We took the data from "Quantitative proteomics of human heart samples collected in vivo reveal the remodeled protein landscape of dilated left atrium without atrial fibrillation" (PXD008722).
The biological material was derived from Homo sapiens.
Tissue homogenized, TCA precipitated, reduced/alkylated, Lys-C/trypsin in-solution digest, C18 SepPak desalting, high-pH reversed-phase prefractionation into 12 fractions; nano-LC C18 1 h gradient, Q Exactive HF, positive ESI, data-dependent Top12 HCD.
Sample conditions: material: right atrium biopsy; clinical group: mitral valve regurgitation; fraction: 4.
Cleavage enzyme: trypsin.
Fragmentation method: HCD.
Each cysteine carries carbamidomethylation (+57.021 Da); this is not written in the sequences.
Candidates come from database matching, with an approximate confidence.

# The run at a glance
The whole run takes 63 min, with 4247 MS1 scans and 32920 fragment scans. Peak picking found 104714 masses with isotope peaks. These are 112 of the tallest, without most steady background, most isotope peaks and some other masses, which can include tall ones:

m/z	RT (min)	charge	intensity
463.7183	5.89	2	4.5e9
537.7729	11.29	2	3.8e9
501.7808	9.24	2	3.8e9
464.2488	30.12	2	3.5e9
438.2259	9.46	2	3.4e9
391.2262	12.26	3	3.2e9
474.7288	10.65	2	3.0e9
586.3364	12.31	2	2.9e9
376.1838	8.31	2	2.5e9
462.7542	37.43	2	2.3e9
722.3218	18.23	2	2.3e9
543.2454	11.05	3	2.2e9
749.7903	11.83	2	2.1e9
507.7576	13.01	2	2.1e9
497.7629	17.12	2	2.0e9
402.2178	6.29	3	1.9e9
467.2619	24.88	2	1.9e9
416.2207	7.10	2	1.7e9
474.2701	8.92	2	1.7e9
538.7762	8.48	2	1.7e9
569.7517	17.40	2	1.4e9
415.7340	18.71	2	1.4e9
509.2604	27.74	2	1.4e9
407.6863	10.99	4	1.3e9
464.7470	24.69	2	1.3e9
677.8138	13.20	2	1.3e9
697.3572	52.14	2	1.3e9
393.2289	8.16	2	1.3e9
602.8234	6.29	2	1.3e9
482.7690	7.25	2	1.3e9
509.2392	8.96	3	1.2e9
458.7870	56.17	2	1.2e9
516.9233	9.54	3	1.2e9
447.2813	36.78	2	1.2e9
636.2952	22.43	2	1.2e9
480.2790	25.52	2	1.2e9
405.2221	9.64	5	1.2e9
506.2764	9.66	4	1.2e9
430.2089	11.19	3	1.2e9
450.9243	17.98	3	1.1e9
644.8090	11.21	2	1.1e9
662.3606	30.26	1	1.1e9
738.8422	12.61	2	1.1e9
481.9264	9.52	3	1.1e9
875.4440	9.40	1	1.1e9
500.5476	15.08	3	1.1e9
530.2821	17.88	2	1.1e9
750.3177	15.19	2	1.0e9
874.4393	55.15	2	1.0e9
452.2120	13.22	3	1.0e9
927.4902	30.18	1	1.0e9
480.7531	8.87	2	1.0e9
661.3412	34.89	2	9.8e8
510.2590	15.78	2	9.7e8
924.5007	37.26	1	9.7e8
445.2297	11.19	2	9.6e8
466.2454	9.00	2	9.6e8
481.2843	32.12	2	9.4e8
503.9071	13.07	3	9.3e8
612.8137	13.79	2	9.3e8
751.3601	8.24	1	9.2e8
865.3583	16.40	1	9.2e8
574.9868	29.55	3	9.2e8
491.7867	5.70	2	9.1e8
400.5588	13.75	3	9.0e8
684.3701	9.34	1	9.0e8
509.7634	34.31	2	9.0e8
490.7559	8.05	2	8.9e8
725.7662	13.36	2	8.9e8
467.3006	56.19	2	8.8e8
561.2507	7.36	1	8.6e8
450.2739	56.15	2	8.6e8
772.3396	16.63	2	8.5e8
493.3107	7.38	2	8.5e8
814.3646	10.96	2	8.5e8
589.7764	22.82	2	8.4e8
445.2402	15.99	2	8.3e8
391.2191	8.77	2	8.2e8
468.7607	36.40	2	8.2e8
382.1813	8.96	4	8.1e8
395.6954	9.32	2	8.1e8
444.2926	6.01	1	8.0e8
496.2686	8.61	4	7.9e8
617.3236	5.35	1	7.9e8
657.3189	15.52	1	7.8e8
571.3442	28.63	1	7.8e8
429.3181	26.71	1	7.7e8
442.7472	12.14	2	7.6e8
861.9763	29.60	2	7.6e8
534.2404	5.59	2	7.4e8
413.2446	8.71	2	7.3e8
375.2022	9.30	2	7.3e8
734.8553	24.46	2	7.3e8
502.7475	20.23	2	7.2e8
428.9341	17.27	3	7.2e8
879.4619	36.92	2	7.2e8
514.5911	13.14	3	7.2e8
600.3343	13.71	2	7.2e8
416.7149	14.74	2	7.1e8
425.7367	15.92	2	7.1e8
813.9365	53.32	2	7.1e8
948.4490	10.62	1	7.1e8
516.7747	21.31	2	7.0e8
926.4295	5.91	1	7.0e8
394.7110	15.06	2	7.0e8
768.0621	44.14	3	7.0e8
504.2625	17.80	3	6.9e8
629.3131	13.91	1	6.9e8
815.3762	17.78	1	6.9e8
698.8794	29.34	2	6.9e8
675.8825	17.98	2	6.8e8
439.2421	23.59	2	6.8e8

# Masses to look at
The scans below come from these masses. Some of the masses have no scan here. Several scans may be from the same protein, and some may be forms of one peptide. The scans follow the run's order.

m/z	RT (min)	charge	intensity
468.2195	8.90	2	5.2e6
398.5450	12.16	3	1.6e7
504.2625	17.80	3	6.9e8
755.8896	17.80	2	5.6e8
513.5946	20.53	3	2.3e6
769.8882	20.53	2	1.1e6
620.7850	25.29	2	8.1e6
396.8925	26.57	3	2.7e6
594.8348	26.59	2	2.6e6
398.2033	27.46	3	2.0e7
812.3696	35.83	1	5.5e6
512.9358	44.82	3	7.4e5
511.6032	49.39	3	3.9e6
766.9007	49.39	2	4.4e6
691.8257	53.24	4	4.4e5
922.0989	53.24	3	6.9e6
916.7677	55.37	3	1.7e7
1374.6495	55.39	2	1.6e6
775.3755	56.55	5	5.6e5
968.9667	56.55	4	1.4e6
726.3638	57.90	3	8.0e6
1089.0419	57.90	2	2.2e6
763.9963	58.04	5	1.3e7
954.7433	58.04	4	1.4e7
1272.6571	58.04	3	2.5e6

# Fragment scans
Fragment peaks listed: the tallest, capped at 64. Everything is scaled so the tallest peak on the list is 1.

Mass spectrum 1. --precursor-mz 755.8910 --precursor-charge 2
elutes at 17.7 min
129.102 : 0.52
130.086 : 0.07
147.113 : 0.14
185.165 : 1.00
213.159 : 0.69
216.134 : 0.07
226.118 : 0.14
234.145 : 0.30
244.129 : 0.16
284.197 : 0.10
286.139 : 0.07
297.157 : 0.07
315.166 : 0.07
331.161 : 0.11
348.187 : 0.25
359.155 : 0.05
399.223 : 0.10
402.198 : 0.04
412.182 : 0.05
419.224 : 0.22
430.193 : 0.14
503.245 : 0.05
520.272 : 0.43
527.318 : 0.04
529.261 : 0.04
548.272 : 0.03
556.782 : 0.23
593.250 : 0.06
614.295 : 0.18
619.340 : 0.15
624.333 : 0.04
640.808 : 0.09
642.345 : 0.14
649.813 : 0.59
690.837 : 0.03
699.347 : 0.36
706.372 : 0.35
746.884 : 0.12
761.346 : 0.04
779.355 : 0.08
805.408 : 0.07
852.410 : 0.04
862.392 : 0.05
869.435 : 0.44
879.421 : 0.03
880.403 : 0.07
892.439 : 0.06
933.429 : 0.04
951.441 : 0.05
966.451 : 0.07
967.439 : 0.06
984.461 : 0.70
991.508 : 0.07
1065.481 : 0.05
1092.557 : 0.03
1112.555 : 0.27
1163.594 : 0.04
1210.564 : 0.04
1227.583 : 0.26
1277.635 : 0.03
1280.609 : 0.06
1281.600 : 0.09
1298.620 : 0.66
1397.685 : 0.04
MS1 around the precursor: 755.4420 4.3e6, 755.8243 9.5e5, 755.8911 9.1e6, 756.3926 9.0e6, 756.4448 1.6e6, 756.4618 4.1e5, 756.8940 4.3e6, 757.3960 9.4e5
ID: IVADKDYSVTANSK
Certainty: almost certain, 99%
Assigned peaks: 147.113 -> y1 | 234.145 -> y2 | 348.187 -> y3 | 419.224 -> y4 | 520.272 -> y5 | 619.340 -> y6 | 706.372 -> y7 | 869.435 -> y8 | 984.461 -> y9 | 1112.555 -> y10 | 556.782 -> y10^2+ | 1227.583 -> y11 | 614.295 -> y11^2+ | 1298.620 -> y12 | 649.813 -> y12^2+ | 1397.685 -> y13 | 699.347 -> y13^2+ | 213.159 -> b2 | 284.197 -> b3 | 399.223 -> b4 | 527.318 -> b5 | 642.345 -> b6 | 805.408 -> b7 | 892.439 -> b8 | 991.508 -> b9 | 1092.557 -> b10 | 1163.594 -> b11 | 1277.635 -> b12 | 129.102 -> y1-H2O | 130.086 -> y1-NH3 | 216.134 -> y2-H2O | 331.161 -> y3-NH3 | 402.198 -> y4-NH3 | 503.245 -> y5-NH3 | 852.410 -> y8-NH3 | 966.451 -> y9-H2O | 967.439 -> y9-NH3 | 548.272 -> y10-NH3^2+ | 1210.564 -> y11-NH3 | 1280.609 -> y12-H2O | 1281.600 -> y12-NH3 | 640.808 -> y12-H2O^2+ | 690.837 -> y13-NH3^2+ | 624.333 -> b6-H2O | 185.165 -> a2 | 746.884 -> parent-H2O^2+ | 244.129 -> internal DK | 286.139 -> internal VAD | 315.166 -> internal ADK | 359.155 -> internal DKD | 430.193 -> internal ADKD

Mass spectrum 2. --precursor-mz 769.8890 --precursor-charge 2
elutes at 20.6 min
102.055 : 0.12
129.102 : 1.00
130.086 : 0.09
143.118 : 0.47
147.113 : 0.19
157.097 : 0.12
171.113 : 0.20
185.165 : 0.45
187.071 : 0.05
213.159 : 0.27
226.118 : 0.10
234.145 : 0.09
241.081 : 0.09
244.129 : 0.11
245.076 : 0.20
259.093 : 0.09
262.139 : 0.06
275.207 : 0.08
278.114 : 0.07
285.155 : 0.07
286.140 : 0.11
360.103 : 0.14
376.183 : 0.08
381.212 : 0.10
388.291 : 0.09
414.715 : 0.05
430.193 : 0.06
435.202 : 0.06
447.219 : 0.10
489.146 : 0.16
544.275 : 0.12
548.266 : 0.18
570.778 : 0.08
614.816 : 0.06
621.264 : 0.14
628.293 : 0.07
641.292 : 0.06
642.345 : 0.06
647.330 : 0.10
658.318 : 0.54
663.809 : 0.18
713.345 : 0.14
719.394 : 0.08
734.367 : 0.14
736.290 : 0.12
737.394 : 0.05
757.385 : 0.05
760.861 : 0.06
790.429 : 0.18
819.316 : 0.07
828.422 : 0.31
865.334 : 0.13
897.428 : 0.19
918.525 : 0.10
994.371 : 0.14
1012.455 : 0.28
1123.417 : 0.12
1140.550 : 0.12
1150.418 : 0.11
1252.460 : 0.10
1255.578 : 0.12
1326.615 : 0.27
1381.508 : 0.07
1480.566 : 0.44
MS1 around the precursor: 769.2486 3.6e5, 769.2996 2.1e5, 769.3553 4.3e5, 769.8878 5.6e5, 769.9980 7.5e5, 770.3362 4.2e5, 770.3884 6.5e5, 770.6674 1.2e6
Relative to scan 1, this peptide measures about 28.00 Da heavier. Shared peaks include scan 1's b2, b6 and y1. Shifted by that mass: scan 1's y2 to 262.139, y3 to 376.183, y4 to 447.219, y5 to 548.266, y6 to 647.330.
ID: IVADKDYSVTANS(+27.99)K
Certainty: highly likely, 90%
Assigned peaks: 147.113 -> y1 | 262.139 -> y2 | 376.183 -> y3 | 447.219 -> y4 | 548.266 -> y5 | 647.330 -> y6 | 734.367 -> y7 | 897.428 -> y8 | 1012.455 -> y9 | 1140.550 -> y10 | 570.778 -> y10^2+ | 1255.578 -> y11 | 628.293 -> y11^2+ | 1326.615 -> y12 | 663.809 -> y12^2+ | 713.345 -> y13^2+ | 213.159 -> b2 | 642.345 -> b6 | 129.102 -> y1-H2O | 130.086 -> y1-NH3 | 244.129 -> y2-H2O | 430.193 -> y4-NH3 | 381.212 -> b4-H2O | 185.165 -> a2 | 286.140 -> internal VAD

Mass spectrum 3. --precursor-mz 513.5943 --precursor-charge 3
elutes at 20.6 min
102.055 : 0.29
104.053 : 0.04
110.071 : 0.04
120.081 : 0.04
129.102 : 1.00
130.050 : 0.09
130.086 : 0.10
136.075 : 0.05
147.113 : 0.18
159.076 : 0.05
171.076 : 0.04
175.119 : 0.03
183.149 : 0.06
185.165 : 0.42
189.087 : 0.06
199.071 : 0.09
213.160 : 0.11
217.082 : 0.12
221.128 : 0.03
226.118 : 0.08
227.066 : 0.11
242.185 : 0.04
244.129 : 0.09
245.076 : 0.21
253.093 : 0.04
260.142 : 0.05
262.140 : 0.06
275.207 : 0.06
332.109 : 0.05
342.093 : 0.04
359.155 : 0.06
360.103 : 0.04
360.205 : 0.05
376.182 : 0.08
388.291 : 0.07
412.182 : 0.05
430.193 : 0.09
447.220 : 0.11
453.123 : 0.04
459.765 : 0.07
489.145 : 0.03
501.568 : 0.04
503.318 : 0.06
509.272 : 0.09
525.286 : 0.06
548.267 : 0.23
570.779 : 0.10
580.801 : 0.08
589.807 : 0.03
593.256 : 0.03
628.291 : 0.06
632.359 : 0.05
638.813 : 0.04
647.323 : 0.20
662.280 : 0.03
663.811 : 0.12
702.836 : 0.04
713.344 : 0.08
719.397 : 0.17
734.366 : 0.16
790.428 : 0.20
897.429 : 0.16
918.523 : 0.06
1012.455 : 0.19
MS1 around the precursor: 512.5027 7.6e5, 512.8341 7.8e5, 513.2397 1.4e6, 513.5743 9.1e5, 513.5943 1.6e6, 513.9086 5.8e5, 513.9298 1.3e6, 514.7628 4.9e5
Same neutral mass as scan 2, in a different charge state and at about the same time. Recurring here: scan 2's y5, y7, y8, y9, y10^2+, y11^2+, y12^2+ and y13^2+.
ID: IVADKDYSVTANS(+27.99)K
Certainty: highly likely, 90%
Assigned peaks: 147.113 -> y1 | 262.140 -> y2 | 376.182 -> y3 | 447.220 -> y4 | 548.267 -> y5 | 734.366 -> y7 | 897.429 -> y8 | 1012.455 -> y9 | 570.779 -> y10^2+ | 628.291 -> y11^2+ | 663.811 -> y12^2+ | 713.344 -> y13^2+ | 213.160 -> b2 | 129.102 -> y1-H2O | 130.086 -> y1-NH3 | 244.129 -> y2-H2O | 359.155 -> y3-NH3 | 430.193 -> y4-NH3 | 185.165 -> a2 | 136.075 -> imm Y

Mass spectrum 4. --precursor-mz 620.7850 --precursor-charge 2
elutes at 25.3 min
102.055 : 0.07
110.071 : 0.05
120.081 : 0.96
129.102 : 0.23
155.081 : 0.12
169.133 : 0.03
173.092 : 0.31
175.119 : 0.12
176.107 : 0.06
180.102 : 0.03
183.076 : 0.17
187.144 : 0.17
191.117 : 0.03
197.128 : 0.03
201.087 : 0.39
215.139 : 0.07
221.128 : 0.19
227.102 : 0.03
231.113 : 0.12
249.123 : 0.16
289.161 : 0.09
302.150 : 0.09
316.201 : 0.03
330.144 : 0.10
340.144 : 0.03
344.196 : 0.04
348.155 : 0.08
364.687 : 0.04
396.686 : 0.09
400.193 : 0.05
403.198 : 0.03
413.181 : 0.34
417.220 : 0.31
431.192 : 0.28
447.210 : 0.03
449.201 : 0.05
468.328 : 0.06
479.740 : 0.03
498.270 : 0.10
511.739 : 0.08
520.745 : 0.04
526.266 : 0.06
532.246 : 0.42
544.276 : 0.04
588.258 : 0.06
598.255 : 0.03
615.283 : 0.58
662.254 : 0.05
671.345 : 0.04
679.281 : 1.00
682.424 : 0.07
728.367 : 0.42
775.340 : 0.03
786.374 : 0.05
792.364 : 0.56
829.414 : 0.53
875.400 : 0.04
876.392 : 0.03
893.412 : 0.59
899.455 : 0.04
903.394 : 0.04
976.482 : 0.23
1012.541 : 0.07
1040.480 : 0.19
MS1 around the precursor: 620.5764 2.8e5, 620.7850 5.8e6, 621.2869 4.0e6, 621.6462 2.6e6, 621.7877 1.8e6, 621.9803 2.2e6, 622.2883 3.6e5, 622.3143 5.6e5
ID: EAFTIM(+15.99)DQNR
Certainty: almost certain, 98%
Assigned peaks: 175.119 -> y1 | 289.161 -> y2 | 417.220 -> y3 | 532.246 -> y4 | 679.281 -> y5 | 340.144 -> y5^2+ | 792.364 -> y6 | 396.686 -> y6^2+ | 893.412 -> y7 | 447.210 -> y7^2+ | 1040.480 -> y8 | 520.745 -> y8^2+ | 201.087 -> b2 | 348.155 -> b3 | 449.201 -> b4 | 400.193 -> y3-NH3 | 615.283 -> y5-CH4SO | 662.254 -> y5-NH3 | 728.367 -> y6-CH4SO | 775.340 -> y6-NH3 | 364.687 -> y6-CH4SO^2+ | 829.414 -> y7-CH4SO | 875.400 -> y7-H2O | 876.392 -> y7-NH3 | 976.482 -> y8-CH4SO | 511.739 -> y8-H2O^2+ | 183.076 -> b2-H2O | 330.144 -> b3-H2O | 431.192 -> b4-H2O | 544.276 -> b5-H2O | 102.055 -> a1 | 173.092 -> a2 | 187.144 -> internal TI-CO | 197.128 -> internal TI-H2O | 215.139 -> internal TI | 221.128 -> internal FT-CO | 231.113 -> internal FT-H2O | 249.123 -> internal FT | 120.081 -> imm F

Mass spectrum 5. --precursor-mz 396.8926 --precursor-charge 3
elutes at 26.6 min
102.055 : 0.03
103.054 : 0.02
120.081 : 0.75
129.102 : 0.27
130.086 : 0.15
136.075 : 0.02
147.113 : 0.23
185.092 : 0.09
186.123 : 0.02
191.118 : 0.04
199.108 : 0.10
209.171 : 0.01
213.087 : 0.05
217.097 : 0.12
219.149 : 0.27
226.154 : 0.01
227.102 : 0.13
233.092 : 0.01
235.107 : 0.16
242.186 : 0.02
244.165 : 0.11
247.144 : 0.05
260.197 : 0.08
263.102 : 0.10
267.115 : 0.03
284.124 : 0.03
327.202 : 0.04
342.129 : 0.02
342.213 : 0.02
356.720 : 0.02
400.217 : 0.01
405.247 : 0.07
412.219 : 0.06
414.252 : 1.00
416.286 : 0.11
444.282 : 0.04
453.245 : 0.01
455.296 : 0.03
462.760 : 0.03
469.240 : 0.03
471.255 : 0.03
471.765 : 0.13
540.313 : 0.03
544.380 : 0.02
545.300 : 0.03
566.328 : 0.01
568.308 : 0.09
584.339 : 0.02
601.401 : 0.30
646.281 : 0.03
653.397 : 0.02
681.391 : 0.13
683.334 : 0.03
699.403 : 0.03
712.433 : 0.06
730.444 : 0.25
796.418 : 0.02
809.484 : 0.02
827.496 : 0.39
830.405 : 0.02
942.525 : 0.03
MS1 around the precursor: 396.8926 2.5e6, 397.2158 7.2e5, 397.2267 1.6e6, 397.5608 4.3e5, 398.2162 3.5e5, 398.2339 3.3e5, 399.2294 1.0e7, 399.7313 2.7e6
ID: VFDPEGKGVLK
Certainty: almost certain, 99%
Assigned peaks: 147.113 -> y1 | 260.197 -> y2 | 416.286 -> y4 | 544.380 -> y5 | 601.401 -> y6 | 730.444 -> y7 | 827.496 -> y8 | 414.252 -> y8^2+ | 942.525 -> y9 | 471.765 -> y9^2+ | 545.300 -> y10^2+ | 247.144 -> b2 | 830.405 -> b8 | 129.102 -> y1-H2O | 130.086 -> y1-NH3 | 242.186 -> y2-H2O | 712.433 -> y7-H2O | 356.720 -> y7-H2O^2+ | 809.484 -> y8-H2O | 405.247 -> y8-H2O^2+ | 462.760 -> y9-H2O^2+ | 219.149 -> a2 | 185.092 -> internal DP-CO | 186.123 -> internal GK | 199.108 -> internal PE-CO | 213.087 -> internal DP | 227.102 -> internal PE | 235.107 -> internal FD-CO | 263.102 -> internal FD | 284.124 -> internal PEG | 342.129 -> internal DPE | 342.213 -> internal GKGV | 412.219 -> internal PEGK | 469.240 -> internal PEGKG | 568.308 -> internal PEGKGV | 102.055 -> imm E | 120.081 -> imm F

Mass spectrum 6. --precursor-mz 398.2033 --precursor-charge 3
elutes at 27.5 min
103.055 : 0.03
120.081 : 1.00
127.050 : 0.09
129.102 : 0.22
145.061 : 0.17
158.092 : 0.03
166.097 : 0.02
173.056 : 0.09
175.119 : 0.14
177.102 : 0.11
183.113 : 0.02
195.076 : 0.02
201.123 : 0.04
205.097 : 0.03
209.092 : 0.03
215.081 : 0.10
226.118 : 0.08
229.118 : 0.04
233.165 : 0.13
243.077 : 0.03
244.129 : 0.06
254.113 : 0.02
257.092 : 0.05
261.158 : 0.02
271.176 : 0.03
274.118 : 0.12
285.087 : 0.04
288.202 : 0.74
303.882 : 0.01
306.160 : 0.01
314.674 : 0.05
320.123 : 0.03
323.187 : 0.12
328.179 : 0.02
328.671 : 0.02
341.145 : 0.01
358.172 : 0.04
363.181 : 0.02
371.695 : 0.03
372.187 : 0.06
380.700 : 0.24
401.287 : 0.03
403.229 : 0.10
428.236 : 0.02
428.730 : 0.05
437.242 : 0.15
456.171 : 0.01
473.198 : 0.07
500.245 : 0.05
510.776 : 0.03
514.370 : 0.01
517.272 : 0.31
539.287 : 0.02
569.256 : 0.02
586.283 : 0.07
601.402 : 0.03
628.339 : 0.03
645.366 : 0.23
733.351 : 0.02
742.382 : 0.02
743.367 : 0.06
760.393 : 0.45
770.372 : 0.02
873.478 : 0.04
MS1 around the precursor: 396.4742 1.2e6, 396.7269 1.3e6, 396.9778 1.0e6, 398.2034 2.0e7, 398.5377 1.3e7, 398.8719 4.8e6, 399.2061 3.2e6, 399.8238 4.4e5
ID: DGFIDKNDLR
Certainty: almost certain, 99%
Assigned peaks: 175.119 -> y1 | 288.202 -> y2 | 403.229 -> y3 | 517.272 -> y4 | 645.366 -> y5 | 323.187 -> y5^2+ | 760.393 -> y6 | 380.700 -> y6^2+ | 873.478 -> y7 | 437.242 -> y7^2+ | 510.776 -> y8^2+ | 539.287 -> y9^2+ | 173.056 -> b2 | 320.123 -> b3 | 158.092 -> y1-NH3 | 271.176 -> y2-NH3 | 500.245 -> y4-NH3 | 628.339 -> y5-NH3 | 314.674 -> y5-NH3^2+ | 742.382 -> y6-H2O | 743.367 -> y6-NH3 | 371.695 -> y6-H2O^2+ | 372.187 -> y6-NH3^2+ | 428.236 -> y7-H2O^2+ | 428.730 -> y7-NH3^2+ | 145.061 -> a2 | 177.102 -> internal GF-CO | 201.123 -> internal ID-CO | 205.097 -> internal GF | 229.118 -> internal ID | 233.165 -> internal FI-CO | 244.129 -> internal DK | 261.158 -> internal FI | 358.172 -> internal DKN | 473.198 -> internal DKND | 120.081 -> imm F

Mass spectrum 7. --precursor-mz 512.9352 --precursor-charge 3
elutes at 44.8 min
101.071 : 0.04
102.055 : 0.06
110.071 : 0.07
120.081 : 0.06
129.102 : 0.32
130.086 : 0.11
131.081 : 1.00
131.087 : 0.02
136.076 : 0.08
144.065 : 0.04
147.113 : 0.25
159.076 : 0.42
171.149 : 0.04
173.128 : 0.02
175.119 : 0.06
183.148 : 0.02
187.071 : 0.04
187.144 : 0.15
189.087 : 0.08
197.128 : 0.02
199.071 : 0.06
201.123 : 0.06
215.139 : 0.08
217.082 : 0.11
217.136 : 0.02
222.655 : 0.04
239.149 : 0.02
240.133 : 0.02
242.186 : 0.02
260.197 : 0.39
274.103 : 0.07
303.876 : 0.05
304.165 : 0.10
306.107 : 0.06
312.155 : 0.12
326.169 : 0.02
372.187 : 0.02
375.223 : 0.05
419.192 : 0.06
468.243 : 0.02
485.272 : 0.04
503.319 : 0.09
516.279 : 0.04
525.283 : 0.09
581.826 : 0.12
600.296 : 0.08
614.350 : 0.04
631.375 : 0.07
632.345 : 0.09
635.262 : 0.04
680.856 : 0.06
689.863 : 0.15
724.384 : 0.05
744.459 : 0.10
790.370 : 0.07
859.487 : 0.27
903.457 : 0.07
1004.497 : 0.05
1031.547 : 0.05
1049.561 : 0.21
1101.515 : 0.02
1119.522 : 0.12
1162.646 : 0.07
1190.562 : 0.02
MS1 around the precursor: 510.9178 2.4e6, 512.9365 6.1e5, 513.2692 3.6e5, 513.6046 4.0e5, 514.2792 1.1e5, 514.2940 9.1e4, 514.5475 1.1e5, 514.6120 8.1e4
ID: SADTLW(+3.99)DIQKDLK
Certainty: highly likely, 90%
Assigned peaks: 147.113 -> y1 | 260.197 -> y2 | 375.223 -> y3 | 503.319 -> y4 | 631.375 -> y5 | 744.459 -> y6 | 859.487 -> y7 | 1049.561 -> y8 | 525.283 -> y8^2+ | 1162.646 -> y9 | 581.826 -> y9^2+ | 632.345 -> y10^2+ | 689.863 -> y11^2+ | 159.076 -> b2 | 274.103 -> b3 | 129.102 -> y1-H2O | 130.086 -> y1-NH3 | 242.186 -> y2-H2O | 614.350 -> y5-NH3 | 1031.547 -> y8-H2O | 516.279 -> y8-H2O^2+ | 680.856 -> y11-H2O^2+ | 131.081 -> a2 | 187.071 -> internal AD | 187.144 -> internal TL-CO | 189.087 -> internal DT-CO | 197.128 -> internal TL-H2O | 199.071 -> internal DT-H2O | 215.139 -> internal TL | 217.082 -> internal DT | 304.165 -> internal LW(+3.99) | 306.107 -> internal W(+3.99)D | 372.187 -> internal QKD | 419.192 -> internal LW(+3.99)D | 485.272 -> internal DIQK | 101.071 -> imm Q

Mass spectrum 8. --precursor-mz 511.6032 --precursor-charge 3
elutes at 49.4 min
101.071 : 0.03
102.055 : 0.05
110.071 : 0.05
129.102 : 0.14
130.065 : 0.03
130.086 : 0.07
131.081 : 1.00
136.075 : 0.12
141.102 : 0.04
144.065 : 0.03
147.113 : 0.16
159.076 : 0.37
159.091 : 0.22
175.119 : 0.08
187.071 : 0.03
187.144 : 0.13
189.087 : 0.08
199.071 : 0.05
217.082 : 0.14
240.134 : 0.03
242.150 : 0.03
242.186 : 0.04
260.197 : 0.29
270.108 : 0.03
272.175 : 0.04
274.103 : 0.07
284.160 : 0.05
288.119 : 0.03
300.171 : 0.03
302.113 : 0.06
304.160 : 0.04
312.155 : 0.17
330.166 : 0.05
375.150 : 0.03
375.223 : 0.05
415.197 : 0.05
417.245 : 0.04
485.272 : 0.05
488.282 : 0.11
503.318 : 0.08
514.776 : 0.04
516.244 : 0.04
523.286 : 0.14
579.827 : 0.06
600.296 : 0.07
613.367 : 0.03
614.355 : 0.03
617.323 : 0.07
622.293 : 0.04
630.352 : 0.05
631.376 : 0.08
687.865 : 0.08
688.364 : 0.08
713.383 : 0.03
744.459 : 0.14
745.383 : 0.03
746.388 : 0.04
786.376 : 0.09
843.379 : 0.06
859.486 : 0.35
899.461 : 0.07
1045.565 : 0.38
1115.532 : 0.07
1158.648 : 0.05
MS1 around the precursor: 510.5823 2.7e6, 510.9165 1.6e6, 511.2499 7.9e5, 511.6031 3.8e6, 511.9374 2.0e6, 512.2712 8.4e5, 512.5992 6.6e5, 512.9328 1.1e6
Relative to scan 7, this peptide measures about 4.00 Da lighter. The peaks in common include scan 7's b3, y1, y2, y3, y4, y5, y6 and y7. Shifted by that mass, divided by the ion's charge: scan 7's y8 to 1045.565, y8^2+ to 523.286, y9 to 1158.648, y9^2+ to 579.827, y10^2+ to 630.352.
ID: SADTLWDIQKDLK
Certainty: almost certain, 99%
Assigned peaks: 147.113 -> y1 | 260.197 -> y2 | 375.223 -> y3 | 503.318 -> y4 | 631.376 -> y5 | 744.459 -> y6 | 859.486 -> y7 | 1045.565 -> y8 | 523.286 -> y8^2+ | 1158.648 -> y9 | 579.827 -> y9^2+ | 630.352 -> y10^2+ | 687.865 -> y11^2+ | 159.076 -> b2 | 274.103 -> b3 | 375.150 -> b4 | 129.102 -> y1-H2O | 130.086 -> y1-NH3 | 242.186 -> y2-H2O | 613.367 -> y5-H2O | 614.355 -> y5-NH3 | 514.776 -> y8-NH3^2+ | 131.081 -> a2 | 187.071 -> internal AD | 189.087 -> internal DT-CO | 199.071 -> internal DT-H2O | 217.082 -> internal DT | 242.150 -> internal IQ | 270.108 -> internal ADT-H2O | 272.175 -> internal LW-CO | 288.119 -> internal ADT | 300.171 -> internal LW | 302.113 -> internal WD | 312.155 -> internal DTL-H2O | 330.166 -> internal DTL | 415.197 -> internal LWD | 485.272 -> internal DIQK | 516.244 -> internal DTLW | 101.071 -> imm Q | 159.091 -> imm W | 688.364 -> y11^2+ isotope

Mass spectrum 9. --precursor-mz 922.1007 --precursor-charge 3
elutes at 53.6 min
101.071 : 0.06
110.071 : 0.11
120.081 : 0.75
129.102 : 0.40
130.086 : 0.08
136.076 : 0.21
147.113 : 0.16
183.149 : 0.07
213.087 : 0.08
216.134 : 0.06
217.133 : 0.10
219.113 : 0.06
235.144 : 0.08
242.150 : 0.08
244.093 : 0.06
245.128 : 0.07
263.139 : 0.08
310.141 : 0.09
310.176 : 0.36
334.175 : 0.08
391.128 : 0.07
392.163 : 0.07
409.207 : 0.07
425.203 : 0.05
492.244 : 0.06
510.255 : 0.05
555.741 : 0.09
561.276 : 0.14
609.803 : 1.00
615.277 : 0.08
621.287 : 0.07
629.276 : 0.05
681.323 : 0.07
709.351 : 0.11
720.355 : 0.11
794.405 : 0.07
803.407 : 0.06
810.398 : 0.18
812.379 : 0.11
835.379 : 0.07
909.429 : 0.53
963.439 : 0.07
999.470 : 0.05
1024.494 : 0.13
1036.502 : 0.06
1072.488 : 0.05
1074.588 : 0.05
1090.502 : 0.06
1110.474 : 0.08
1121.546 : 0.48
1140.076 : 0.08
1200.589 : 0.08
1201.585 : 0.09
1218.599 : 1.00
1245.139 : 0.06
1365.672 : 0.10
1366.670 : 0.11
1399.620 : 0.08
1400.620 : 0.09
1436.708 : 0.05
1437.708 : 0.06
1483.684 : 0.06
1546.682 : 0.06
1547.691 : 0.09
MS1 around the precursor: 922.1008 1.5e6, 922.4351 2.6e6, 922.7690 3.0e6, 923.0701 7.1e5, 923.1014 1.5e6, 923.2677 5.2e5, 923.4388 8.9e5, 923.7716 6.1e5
ID: FSKEEVDQM(+15.99)FAAFPPDVTGNLDYK
Certainty: almost certain, 99%
Assigned peaks: 147.113 -> y1 | 310.176 -> y2 | 425.203 -> y3 | 709.351 -> y6 | 810.398 -> y7 | 1024.494 -> y9 | 1121.546 -> y10 | 561.276 -> y10^2+ | 1218.599 -> y11 | 609.803 -> y11^2+ | 1365.672 -> y12 | 1436.708 -> y13 | 492.244 -> b4 | 621.287 -> b5 | 720.355 -> b6 | 835.379 -> b7 | 963.439 -> b8 | 1110.474 -> b9 | 555.741 -> b9^2+ | 629.276 -> b10^2+ | 1399.620 -> b12 | 1546.682 -> b13 | 129.102 -> y1-H2O | 130.086 -> y1-NH3 | 1200.589 -> y11-H2O | 213.087 -> internal PD | 216.134 -> internal SK | 217.133 -> internal FP-CO | 219.113 -> internal FA | 244.093 -> internal DQ | 245.128 -> internal FP | 310.141 -> internal PPD | 391.128 -> internal DQM(+15.99) | 409.207 -> internal PPDV | 510.255 -> internal PPDVT | 101.071 -> imm Q | 120.081 -> imm F | 136.076 -> imm Y | 1201.585 -> y11-H2O isotope | 1366.670 -> y12 isotope | 1400.620 -> b12 isotope | 1437.708 -> y13 isotope | 1547.691 -> b13 isotope

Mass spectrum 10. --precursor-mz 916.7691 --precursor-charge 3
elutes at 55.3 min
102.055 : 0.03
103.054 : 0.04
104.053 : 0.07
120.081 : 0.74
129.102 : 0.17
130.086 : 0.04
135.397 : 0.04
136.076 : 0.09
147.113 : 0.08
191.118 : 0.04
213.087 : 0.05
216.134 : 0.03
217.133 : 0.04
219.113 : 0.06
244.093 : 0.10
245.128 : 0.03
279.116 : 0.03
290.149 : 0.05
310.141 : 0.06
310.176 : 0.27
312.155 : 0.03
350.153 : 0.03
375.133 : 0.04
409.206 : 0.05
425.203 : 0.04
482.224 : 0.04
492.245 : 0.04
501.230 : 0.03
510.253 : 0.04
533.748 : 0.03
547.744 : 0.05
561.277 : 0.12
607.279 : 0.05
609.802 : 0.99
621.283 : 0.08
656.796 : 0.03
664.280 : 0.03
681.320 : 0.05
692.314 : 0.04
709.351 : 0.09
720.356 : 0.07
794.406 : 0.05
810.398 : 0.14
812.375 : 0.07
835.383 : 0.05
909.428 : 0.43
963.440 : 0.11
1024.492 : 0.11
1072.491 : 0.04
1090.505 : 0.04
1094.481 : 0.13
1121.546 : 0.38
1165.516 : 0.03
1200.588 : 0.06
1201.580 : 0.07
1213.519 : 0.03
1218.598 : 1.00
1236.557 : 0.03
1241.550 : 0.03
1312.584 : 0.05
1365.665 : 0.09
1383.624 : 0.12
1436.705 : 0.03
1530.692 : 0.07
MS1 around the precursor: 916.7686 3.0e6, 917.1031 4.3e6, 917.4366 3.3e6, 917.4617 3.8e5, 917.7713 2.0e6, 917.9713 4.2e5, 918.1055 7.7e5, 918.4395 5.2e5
Compared with scan 9, this peptide measures about 15.99 Da lighter. The peaks in common include that scan's y7, y9, y10, y10^2+, y11, y11^2+, y12 and y13. Moved by the same mass, divided by the ion's charge: scan 9's b9 to 1094.481, b9^2+ to 547.744, b12 to 1383.624, b13 to 1530.692.
ID: FSKEEVDQMFAAFPPDVTGNLDYK
Certainty: almost certain, 99%
Assigned peaks: 147.113 -> y1 | 310.176 -> y2 | 425.203 -> y3 | 709.351 -> y6 | 810.398 -> y7 | 1024.492 -> y9 | 1121.546 -> y10 | 561.277 -> y10^2+ | 1218.598 -> y11 | 609.802 -> y11^2+ | 1365.665 -> y12 | 1436.705 -> y13 | 492.245 -> b4 | 621.283 -> b5 | 720.356 -> b6 | 835.383 -> b7 | 963.440 -> b8 | 482.224 -> b8^2+ | 1094.481 -> b9 | 547.744 -> b9^2+ | 1241.550 -> b10 | 1312.584 -> b11 | 656.796 -> b11^2+ | 1383.624 -> b12 | 692.314 -> b12^2+ | 1530.692 -> b13 | 129.102 -> y1-H2O | 130.086 -> y1-NH3 | 1200.588 -> y11-H2O | 1201.580 -> y11-NH3 | 191.118 -> internal FA-CO | 213.087 -> internal PD | 216.134 -> internal SK | 217.133 -> internal FP-CO | 219.113 -> internal FA | 244.093 -> internal DQ | 245.128 -> internal FP | 279.116 -> internal MF | 290.149 -> internal FAA | 310.141 -> internal PPD | 312.155 -> internal PDV | 350.153 -> internal MFA | 375.133 -> internal DQM | 409.206 -> internal PPDV | 510.253 -> internal PPDVT | 102.055 -> imm E | 104.053 -> imm M | 120.081 -> imm F | 136.076 -> imm Y

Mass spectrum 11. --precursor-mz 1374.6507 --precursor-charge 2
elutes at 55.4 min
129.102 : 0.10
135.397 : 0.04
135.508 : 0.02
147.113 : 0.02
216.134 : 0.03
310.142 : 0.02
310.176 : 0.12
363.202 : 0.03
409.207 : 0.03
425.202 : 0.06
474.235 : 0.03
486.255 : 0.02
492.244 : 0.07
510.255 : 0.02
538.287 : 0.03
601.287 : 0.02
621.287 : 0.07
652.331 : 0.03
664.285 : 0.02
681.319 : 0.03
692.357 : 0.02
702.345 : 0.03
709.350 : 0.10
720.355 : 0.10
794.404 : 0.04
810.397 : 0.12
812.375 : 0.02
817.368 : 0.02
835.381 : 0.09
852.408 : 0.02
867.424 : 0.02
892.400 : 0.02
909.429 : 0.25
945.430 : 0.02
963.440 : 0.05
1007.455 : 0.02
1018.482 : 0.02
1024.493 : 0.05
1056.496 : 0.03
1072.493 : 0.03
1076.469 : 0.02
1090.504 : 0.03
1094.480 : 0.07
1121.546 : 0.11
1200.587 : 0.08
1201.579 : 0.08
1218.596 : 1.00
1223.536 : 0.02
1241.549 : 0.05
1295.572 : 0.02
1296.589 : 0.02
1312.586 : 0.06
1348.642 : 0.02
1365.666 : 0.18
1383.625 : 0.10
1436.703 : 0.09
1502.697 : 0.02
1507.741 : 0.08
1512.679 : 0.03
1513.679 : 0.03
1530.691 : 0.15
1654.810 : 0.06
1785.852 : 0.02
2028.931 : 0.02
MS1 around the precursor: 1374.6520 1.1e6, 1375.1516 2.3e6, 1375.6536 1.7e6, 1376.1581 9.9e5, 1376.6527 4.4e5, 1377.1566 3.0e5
Same neutral mass as scan 10, at another charge and at about the same time. The peaks in common include that scan's y3, y6, y7, y9, y10, y11, y12 and y13.
ID: FSKEEVDQMFAAFPPDVTGNLDYK
Certainty: almost certain, 99%
Assigned peaks: 147.113 -> y1 | 310.176 -> y2 | 425.202 -> y3 | 538.287 -> y4 | 652.331 -> y5 | 709.350 -> y6 | 810.397 -> y7 | 1024.493 -> y9 | 1121.546 -> y10 | 1218.596 -> y11 | 1365.666 -> y12 | 1436.703 -> y13 | 1507.741 -> y14 | 1654.810 -> y15 | 1785.852 -> y16 | 2028.931 -> y18 | 363.202 -> b3 | 492.244 -> b4 | 621.287 -> b5 | 720.355 -> b6 | 835.381 -> b7 | 963.440 -> b8 | 1094.480 -> b9 | 1241.549 -> b10 | 1312.586 -> b11 | 1383.625 -> b12 | 1530.691 -> b13 | 129.102 -> y1-H2O | 1200.587 -> y11-H2O | 1201.579 -> y11-NH3 | 1348.642 -> y12-NH3 | 474.235 -> b4-H2O | 702.345 -> b6-H2O | 817.368 -> b7-H2O | 945.430 -> b8-H2O | 1076.469 -> b9-H2O | 1223.536 -> b10-H2O | 1512.679 -> b13-H2O | 692.357 -> a6 | 1502.697 -> a13 | 216.134 -> internal SK | 409.207 -> internal PPDV | 486.255 -> internal KEEV | 510.255 -> internal PPDVT | 1513.679 -> b13-H2O isotope

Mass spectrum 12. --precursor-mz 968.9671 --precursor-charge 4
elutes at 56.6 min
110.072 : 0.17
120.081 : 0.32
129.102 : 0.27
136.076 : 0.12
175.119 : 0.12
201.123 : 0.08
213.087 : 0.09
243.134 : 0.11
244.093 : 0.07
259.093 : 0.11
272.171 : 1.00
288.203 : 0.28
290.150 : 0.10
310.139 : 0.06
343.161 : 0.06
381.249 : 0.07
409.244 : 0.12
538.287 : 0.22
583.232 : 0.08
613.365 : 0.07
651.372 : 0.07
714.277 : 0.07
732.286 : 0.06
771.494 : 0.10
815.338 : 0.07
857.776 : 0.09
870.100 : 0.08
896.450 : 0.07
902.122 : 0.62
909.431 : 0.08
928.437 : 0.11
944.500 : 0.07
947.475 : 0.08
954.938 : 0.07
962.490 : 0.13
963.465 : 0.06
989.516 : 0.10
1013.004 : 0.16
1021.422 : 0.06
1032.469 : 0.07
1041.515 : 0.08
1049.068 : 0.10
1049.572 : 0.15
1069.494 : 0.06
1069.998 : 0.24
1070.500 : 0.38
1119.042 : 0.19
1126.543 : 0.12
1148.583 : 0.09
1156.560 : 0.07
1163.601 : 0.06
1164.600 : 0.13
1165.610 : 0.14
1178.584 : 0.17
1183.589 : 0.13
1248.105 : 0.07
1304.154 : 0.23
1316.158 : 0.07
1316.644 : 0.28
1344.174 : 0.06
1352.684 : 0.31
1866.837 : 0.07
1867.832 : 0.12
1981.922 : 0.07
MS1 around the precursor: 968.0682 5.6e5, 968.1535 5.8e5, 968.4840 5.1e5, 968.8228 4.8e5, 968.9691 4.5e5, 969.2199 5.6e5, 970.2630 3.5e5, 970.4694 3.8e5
ID: EEVDQMFAAFPPDVTGNLDYKNLVHIITHGEEKD picked at isotope +1
Certainty: highly likely, 90%
Assigned peaks: 928.437 -> y8 | 1041.515 -> y9 | 1178.584 -> y10 | 1148.583 -> y20^2+ | 1304.154 -> y23^2+ | 1352.684 -> y24^2+ | 902.122 -> y24^3+ | 259.093 -> b2 | 732.286 -> b6 | 1021.422 -> b9 | 947.475 -> y16-NH3^2+ | 1344.174 -> y24-NH3^2+ | 583.232 -> b5-H2O | 714.277 -> b6-H2O | 290.150 -> internal FAA | 310.139 -> internal PPD | 343.161 -> internal VDQ | 110.072 -> imm H | 120.081 -> imm F | 136.076 -> imm Y

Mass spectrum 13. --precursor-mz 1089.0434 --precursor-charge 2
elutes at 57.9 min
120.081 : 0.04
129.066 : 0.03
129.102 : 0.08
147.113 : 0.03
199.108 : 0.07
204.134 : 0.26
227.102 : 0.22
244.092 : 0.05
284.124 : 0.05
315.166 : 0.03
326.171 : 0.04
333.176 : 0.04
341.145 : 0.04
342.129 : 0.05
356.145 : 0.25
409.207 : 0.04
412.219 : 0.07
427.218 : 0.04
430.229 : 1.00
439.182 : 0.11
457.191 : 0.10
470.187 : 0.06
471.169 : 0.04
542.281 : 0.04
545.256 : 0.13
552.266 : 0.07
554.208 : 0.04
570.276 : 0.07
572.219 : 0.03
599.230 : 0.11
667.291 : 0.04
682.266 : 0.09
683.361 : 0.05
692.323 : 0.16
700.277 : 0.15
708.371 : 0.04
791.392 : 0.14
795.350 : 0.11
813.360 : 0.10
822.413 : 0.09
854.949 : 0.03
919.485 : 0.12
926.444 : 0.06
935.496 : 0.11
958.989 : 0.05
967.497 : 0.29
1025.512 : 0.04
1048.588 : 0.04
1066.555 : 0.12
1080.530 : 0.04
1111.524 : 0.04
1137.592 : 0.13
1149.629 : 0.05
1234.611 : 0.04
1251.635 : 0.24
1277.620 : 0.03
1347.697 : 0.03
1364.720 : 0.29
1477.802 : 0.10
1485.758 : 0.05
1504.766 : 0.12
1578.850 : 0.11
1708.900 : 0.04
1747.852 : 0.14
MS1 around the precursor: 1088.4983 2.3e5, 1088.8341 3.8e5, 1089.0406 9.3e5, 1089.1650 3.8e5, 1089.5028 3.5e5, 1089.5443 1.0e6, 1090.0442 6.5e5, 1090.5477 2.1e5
ID: GADPEETILNAFKVFDPEGK
Certainty: almost certain, 99%
Assigned peaks: 147.113 -> y1 | 204.134 -> y2 | 333.176 -> y3 | 430.229 -> y4 | 545.256 -> y5 | 692.323 -> y6 | 791.392 -> y7 | 919.485 -> y8 | 1066.555 -> y9 | 1137.592 -> y10 | 1251.635 -> y11 | 1364.720 -> y12 | 1477.802 -> y13 | 1578.850 -> y14 | 967.497 -> y17^2+ | 129.066 -> b2 | 244.092 -> b3 | 341.145 -> b4 | 470.187 -> b5 | 599.230 -> b6 | 700.277 -> b7 | 813.360 -> b8 | 926.444 -> b9 | 1111.524 -> b11 | 1485.758 -> b14 | 1747.852 -> b16 | 129.102 -> y1-H2O | 315.166 -> y3-H2O | 412.219 -> y4-H2O | 1234.611 -> y11-NH3 | 1347.697 -> y12-NH3 | 958.989 -> y17-NH3^2+ | 682.266 -> b7-H2O | 795.350 -> b8-H2O | 1080.530 -> parent-NH3^2+ | 199.108 -> internal PE-CO | 227.102 -> internal PE | 284.124 -> internal ADP | 342.129 -> internal DPE | 356.145 -> internal PEE | 457.191 -> internal PEET | 471.169 -> internal DPEE | 570.276 -> internal PEETI | 683.361 -> internal PEETIL | 120.081 -> imm F

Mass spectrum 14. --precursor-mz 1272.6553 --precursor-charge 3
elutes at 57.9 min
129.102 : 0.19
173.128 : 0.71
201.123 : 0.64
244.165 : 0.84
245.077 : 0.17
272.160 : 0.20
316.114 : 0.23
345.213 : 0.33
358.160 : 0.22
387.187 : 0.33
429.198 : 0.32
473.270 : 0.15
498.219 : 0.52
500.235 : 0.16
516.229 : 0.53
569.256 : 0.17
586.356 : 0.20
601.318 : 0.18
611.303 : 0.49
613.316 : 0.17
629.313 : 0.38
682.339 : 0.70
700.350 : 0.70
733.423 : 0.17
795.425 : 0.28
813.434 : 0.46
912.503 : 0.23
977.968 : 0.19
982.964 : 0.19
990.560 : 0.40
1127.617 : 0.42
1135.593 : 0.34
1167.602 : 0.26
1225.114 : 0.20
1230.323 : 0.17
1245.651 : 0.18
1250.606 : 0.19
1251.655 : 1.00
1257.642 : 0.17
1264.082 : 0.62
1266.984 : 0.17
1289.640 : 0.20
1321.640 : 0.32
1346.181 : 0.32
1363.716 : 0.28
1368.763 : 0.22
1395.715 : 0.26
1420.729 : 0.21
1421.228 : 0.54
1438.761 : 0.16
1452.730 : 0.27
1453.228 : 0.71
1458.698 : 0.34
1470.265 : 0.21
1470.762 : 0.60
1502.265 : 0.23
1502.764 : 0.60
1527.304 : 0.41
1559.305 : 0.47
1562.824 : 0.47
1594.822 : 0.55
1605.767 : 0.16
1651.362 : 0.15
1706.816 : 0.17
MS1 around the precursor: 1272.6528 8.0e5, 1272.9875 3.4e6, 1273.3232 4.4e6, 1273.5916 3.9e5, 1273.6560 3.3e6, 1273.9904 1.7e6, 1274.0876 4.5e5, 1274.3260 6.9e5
ID: SLADELALVDVLEDKLKGEM(+15.99)M(+15.99)DLQHGSLFLQTPK
Certainty: highly likely, 90%
Assigned peaks: 244.165 -> y2 | 345.213 -> y3 | 473.270 -> y4 | 586.356 -> y5 | 733.423 -> y6 | 990.560 -> y9 | 1127.617 -> y10 | 1368.763 -> y12 | 1452.730 -> y25^2+ | 1502.265 -> y26^2+ | 201.123 -> b2 | 272.160 -> b3 | 387.187 -> b4 | 516.229 -> b5 | 629.313 -> b6 | 700.350 -> b7 | 813.434 -> b8 | 912.503 -> b9 | 129.102 -> y1-H2O | 1420.729 -> y25-CH4SO^2+ | 1470.265 -> y26-CH4SO^2+ | 498.219 -> b5-H2O | 611.303 -> b6-H2O | 682.339 -> b7-H2O | 795.425 -> b8-H2O | 1594.822 -> b15-NH3 | 173.128 -> a2 | 601.318 -> a6 | 1266.984 -> parent-NH3^3+ | 245.077 -> internal DE | 316.114 -> internal ADE | 358.160 -> internal DEL | 429.198 -> internal LADE | 1421.228 -> y25-CH4SO^2+ isotope | 1453.228 -> y25^2+ isotope | 1470.762 -> y26-CH4SO^2+ isotope | 1502.764 -> y26^2+ isotope

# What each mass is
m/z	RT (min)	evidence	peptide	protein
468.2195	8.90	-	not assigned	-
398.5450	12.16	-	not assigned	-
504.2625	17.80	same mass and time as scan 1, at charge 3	IVADKDYSVTANSK	LDHB
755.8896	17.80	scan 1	IVADKDYSVTANSK	LDHB
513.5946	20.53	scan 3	IVADKDYSVTANS(+27.99)K	LDHB
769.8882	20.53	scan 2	IVADKDYSVTANS(+27.99)K	LDHB
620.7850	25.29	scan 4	EAFTIM(+15.99)DQNR	MYL2 (or a close relative)
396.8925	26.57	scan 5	VFDPEGKGVLK	MYL2
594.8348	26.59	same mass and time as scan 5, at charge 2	VFDPEGKGVLK	MYL2
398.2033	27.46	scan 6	DGFIDKNDLR	MYL2
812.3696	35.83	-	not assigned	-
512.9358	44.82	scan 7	SADTLW(+3.99)DIQKDLK	LDHB
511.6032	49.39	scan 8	SADTLWDIQKDLK	LDHB
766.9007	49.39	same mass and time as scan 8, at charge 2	SADTLWDIQKDLK	LDHB
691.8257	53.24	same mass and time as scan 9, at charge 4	FSKEEVDQM(+15.99)FAAFPPDVTGNLDYK	MYL2
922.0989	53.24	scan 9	FSKEEVDQM(+15.99)FAAFPPDVTGNLDYK	MYL2
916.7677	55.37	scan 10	FSKEEVDQMFAAFPPDVTGNLDYK	MYL2
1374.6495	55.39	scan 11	FSKEEVDQMFAAFPPDVTGNLDYK	MYL2
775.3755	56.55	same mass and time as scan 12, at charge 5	EEVDQMFAAFPPDVTGNLDYKNLVHIITHGEEKD picked at isotope +1	MYL2
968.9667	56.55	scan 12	EEVDQMFAAFPPDVTGNLDYKNLVHIITHGEEKD picked at isotope +1	MYL2
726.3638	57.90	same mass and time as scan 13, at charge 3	GADPEETILNAFKVFDPEGK	MYL2
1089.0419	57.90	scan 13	GADPEETILNAFKVFDPEGK	MYL2
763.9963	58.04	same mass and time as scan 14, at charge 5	SLADELALVDVLEDKLKGEM(+15.99)M(+15.99)DLQHGSLFLQTPK	LDHB
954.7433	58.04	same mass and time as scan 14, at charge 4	SLADELALVDVLEDKLKGEM(+15.99)M(+15.99)DLQHGSLFLQTPK	LDHB
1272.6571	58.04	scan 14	SLADELALVDVLEDKLKGEM(+15.99)M(+15.99)DLQHGSLFLQTPK	LDHB

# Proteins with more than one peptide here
- Scans 1, 2, 3, 7, 8 and 14: 3 peptides of L-lactate dehydrogenase B chain (LDHB, P07195). These scans cover residues 44-91 and 320-332 of its 334 residues.
- Scans 4, 5, 6, 9, 10, 11, 12 and 13: 6 peptides of Myosin regulatory light chain 2, ventricular/cardiac muscle isoform (MYL2, P10916). These scans cover residues 31-50, 92-115 and 130-166 of its 166 residues. 1 of the peptides could also come from a close relative.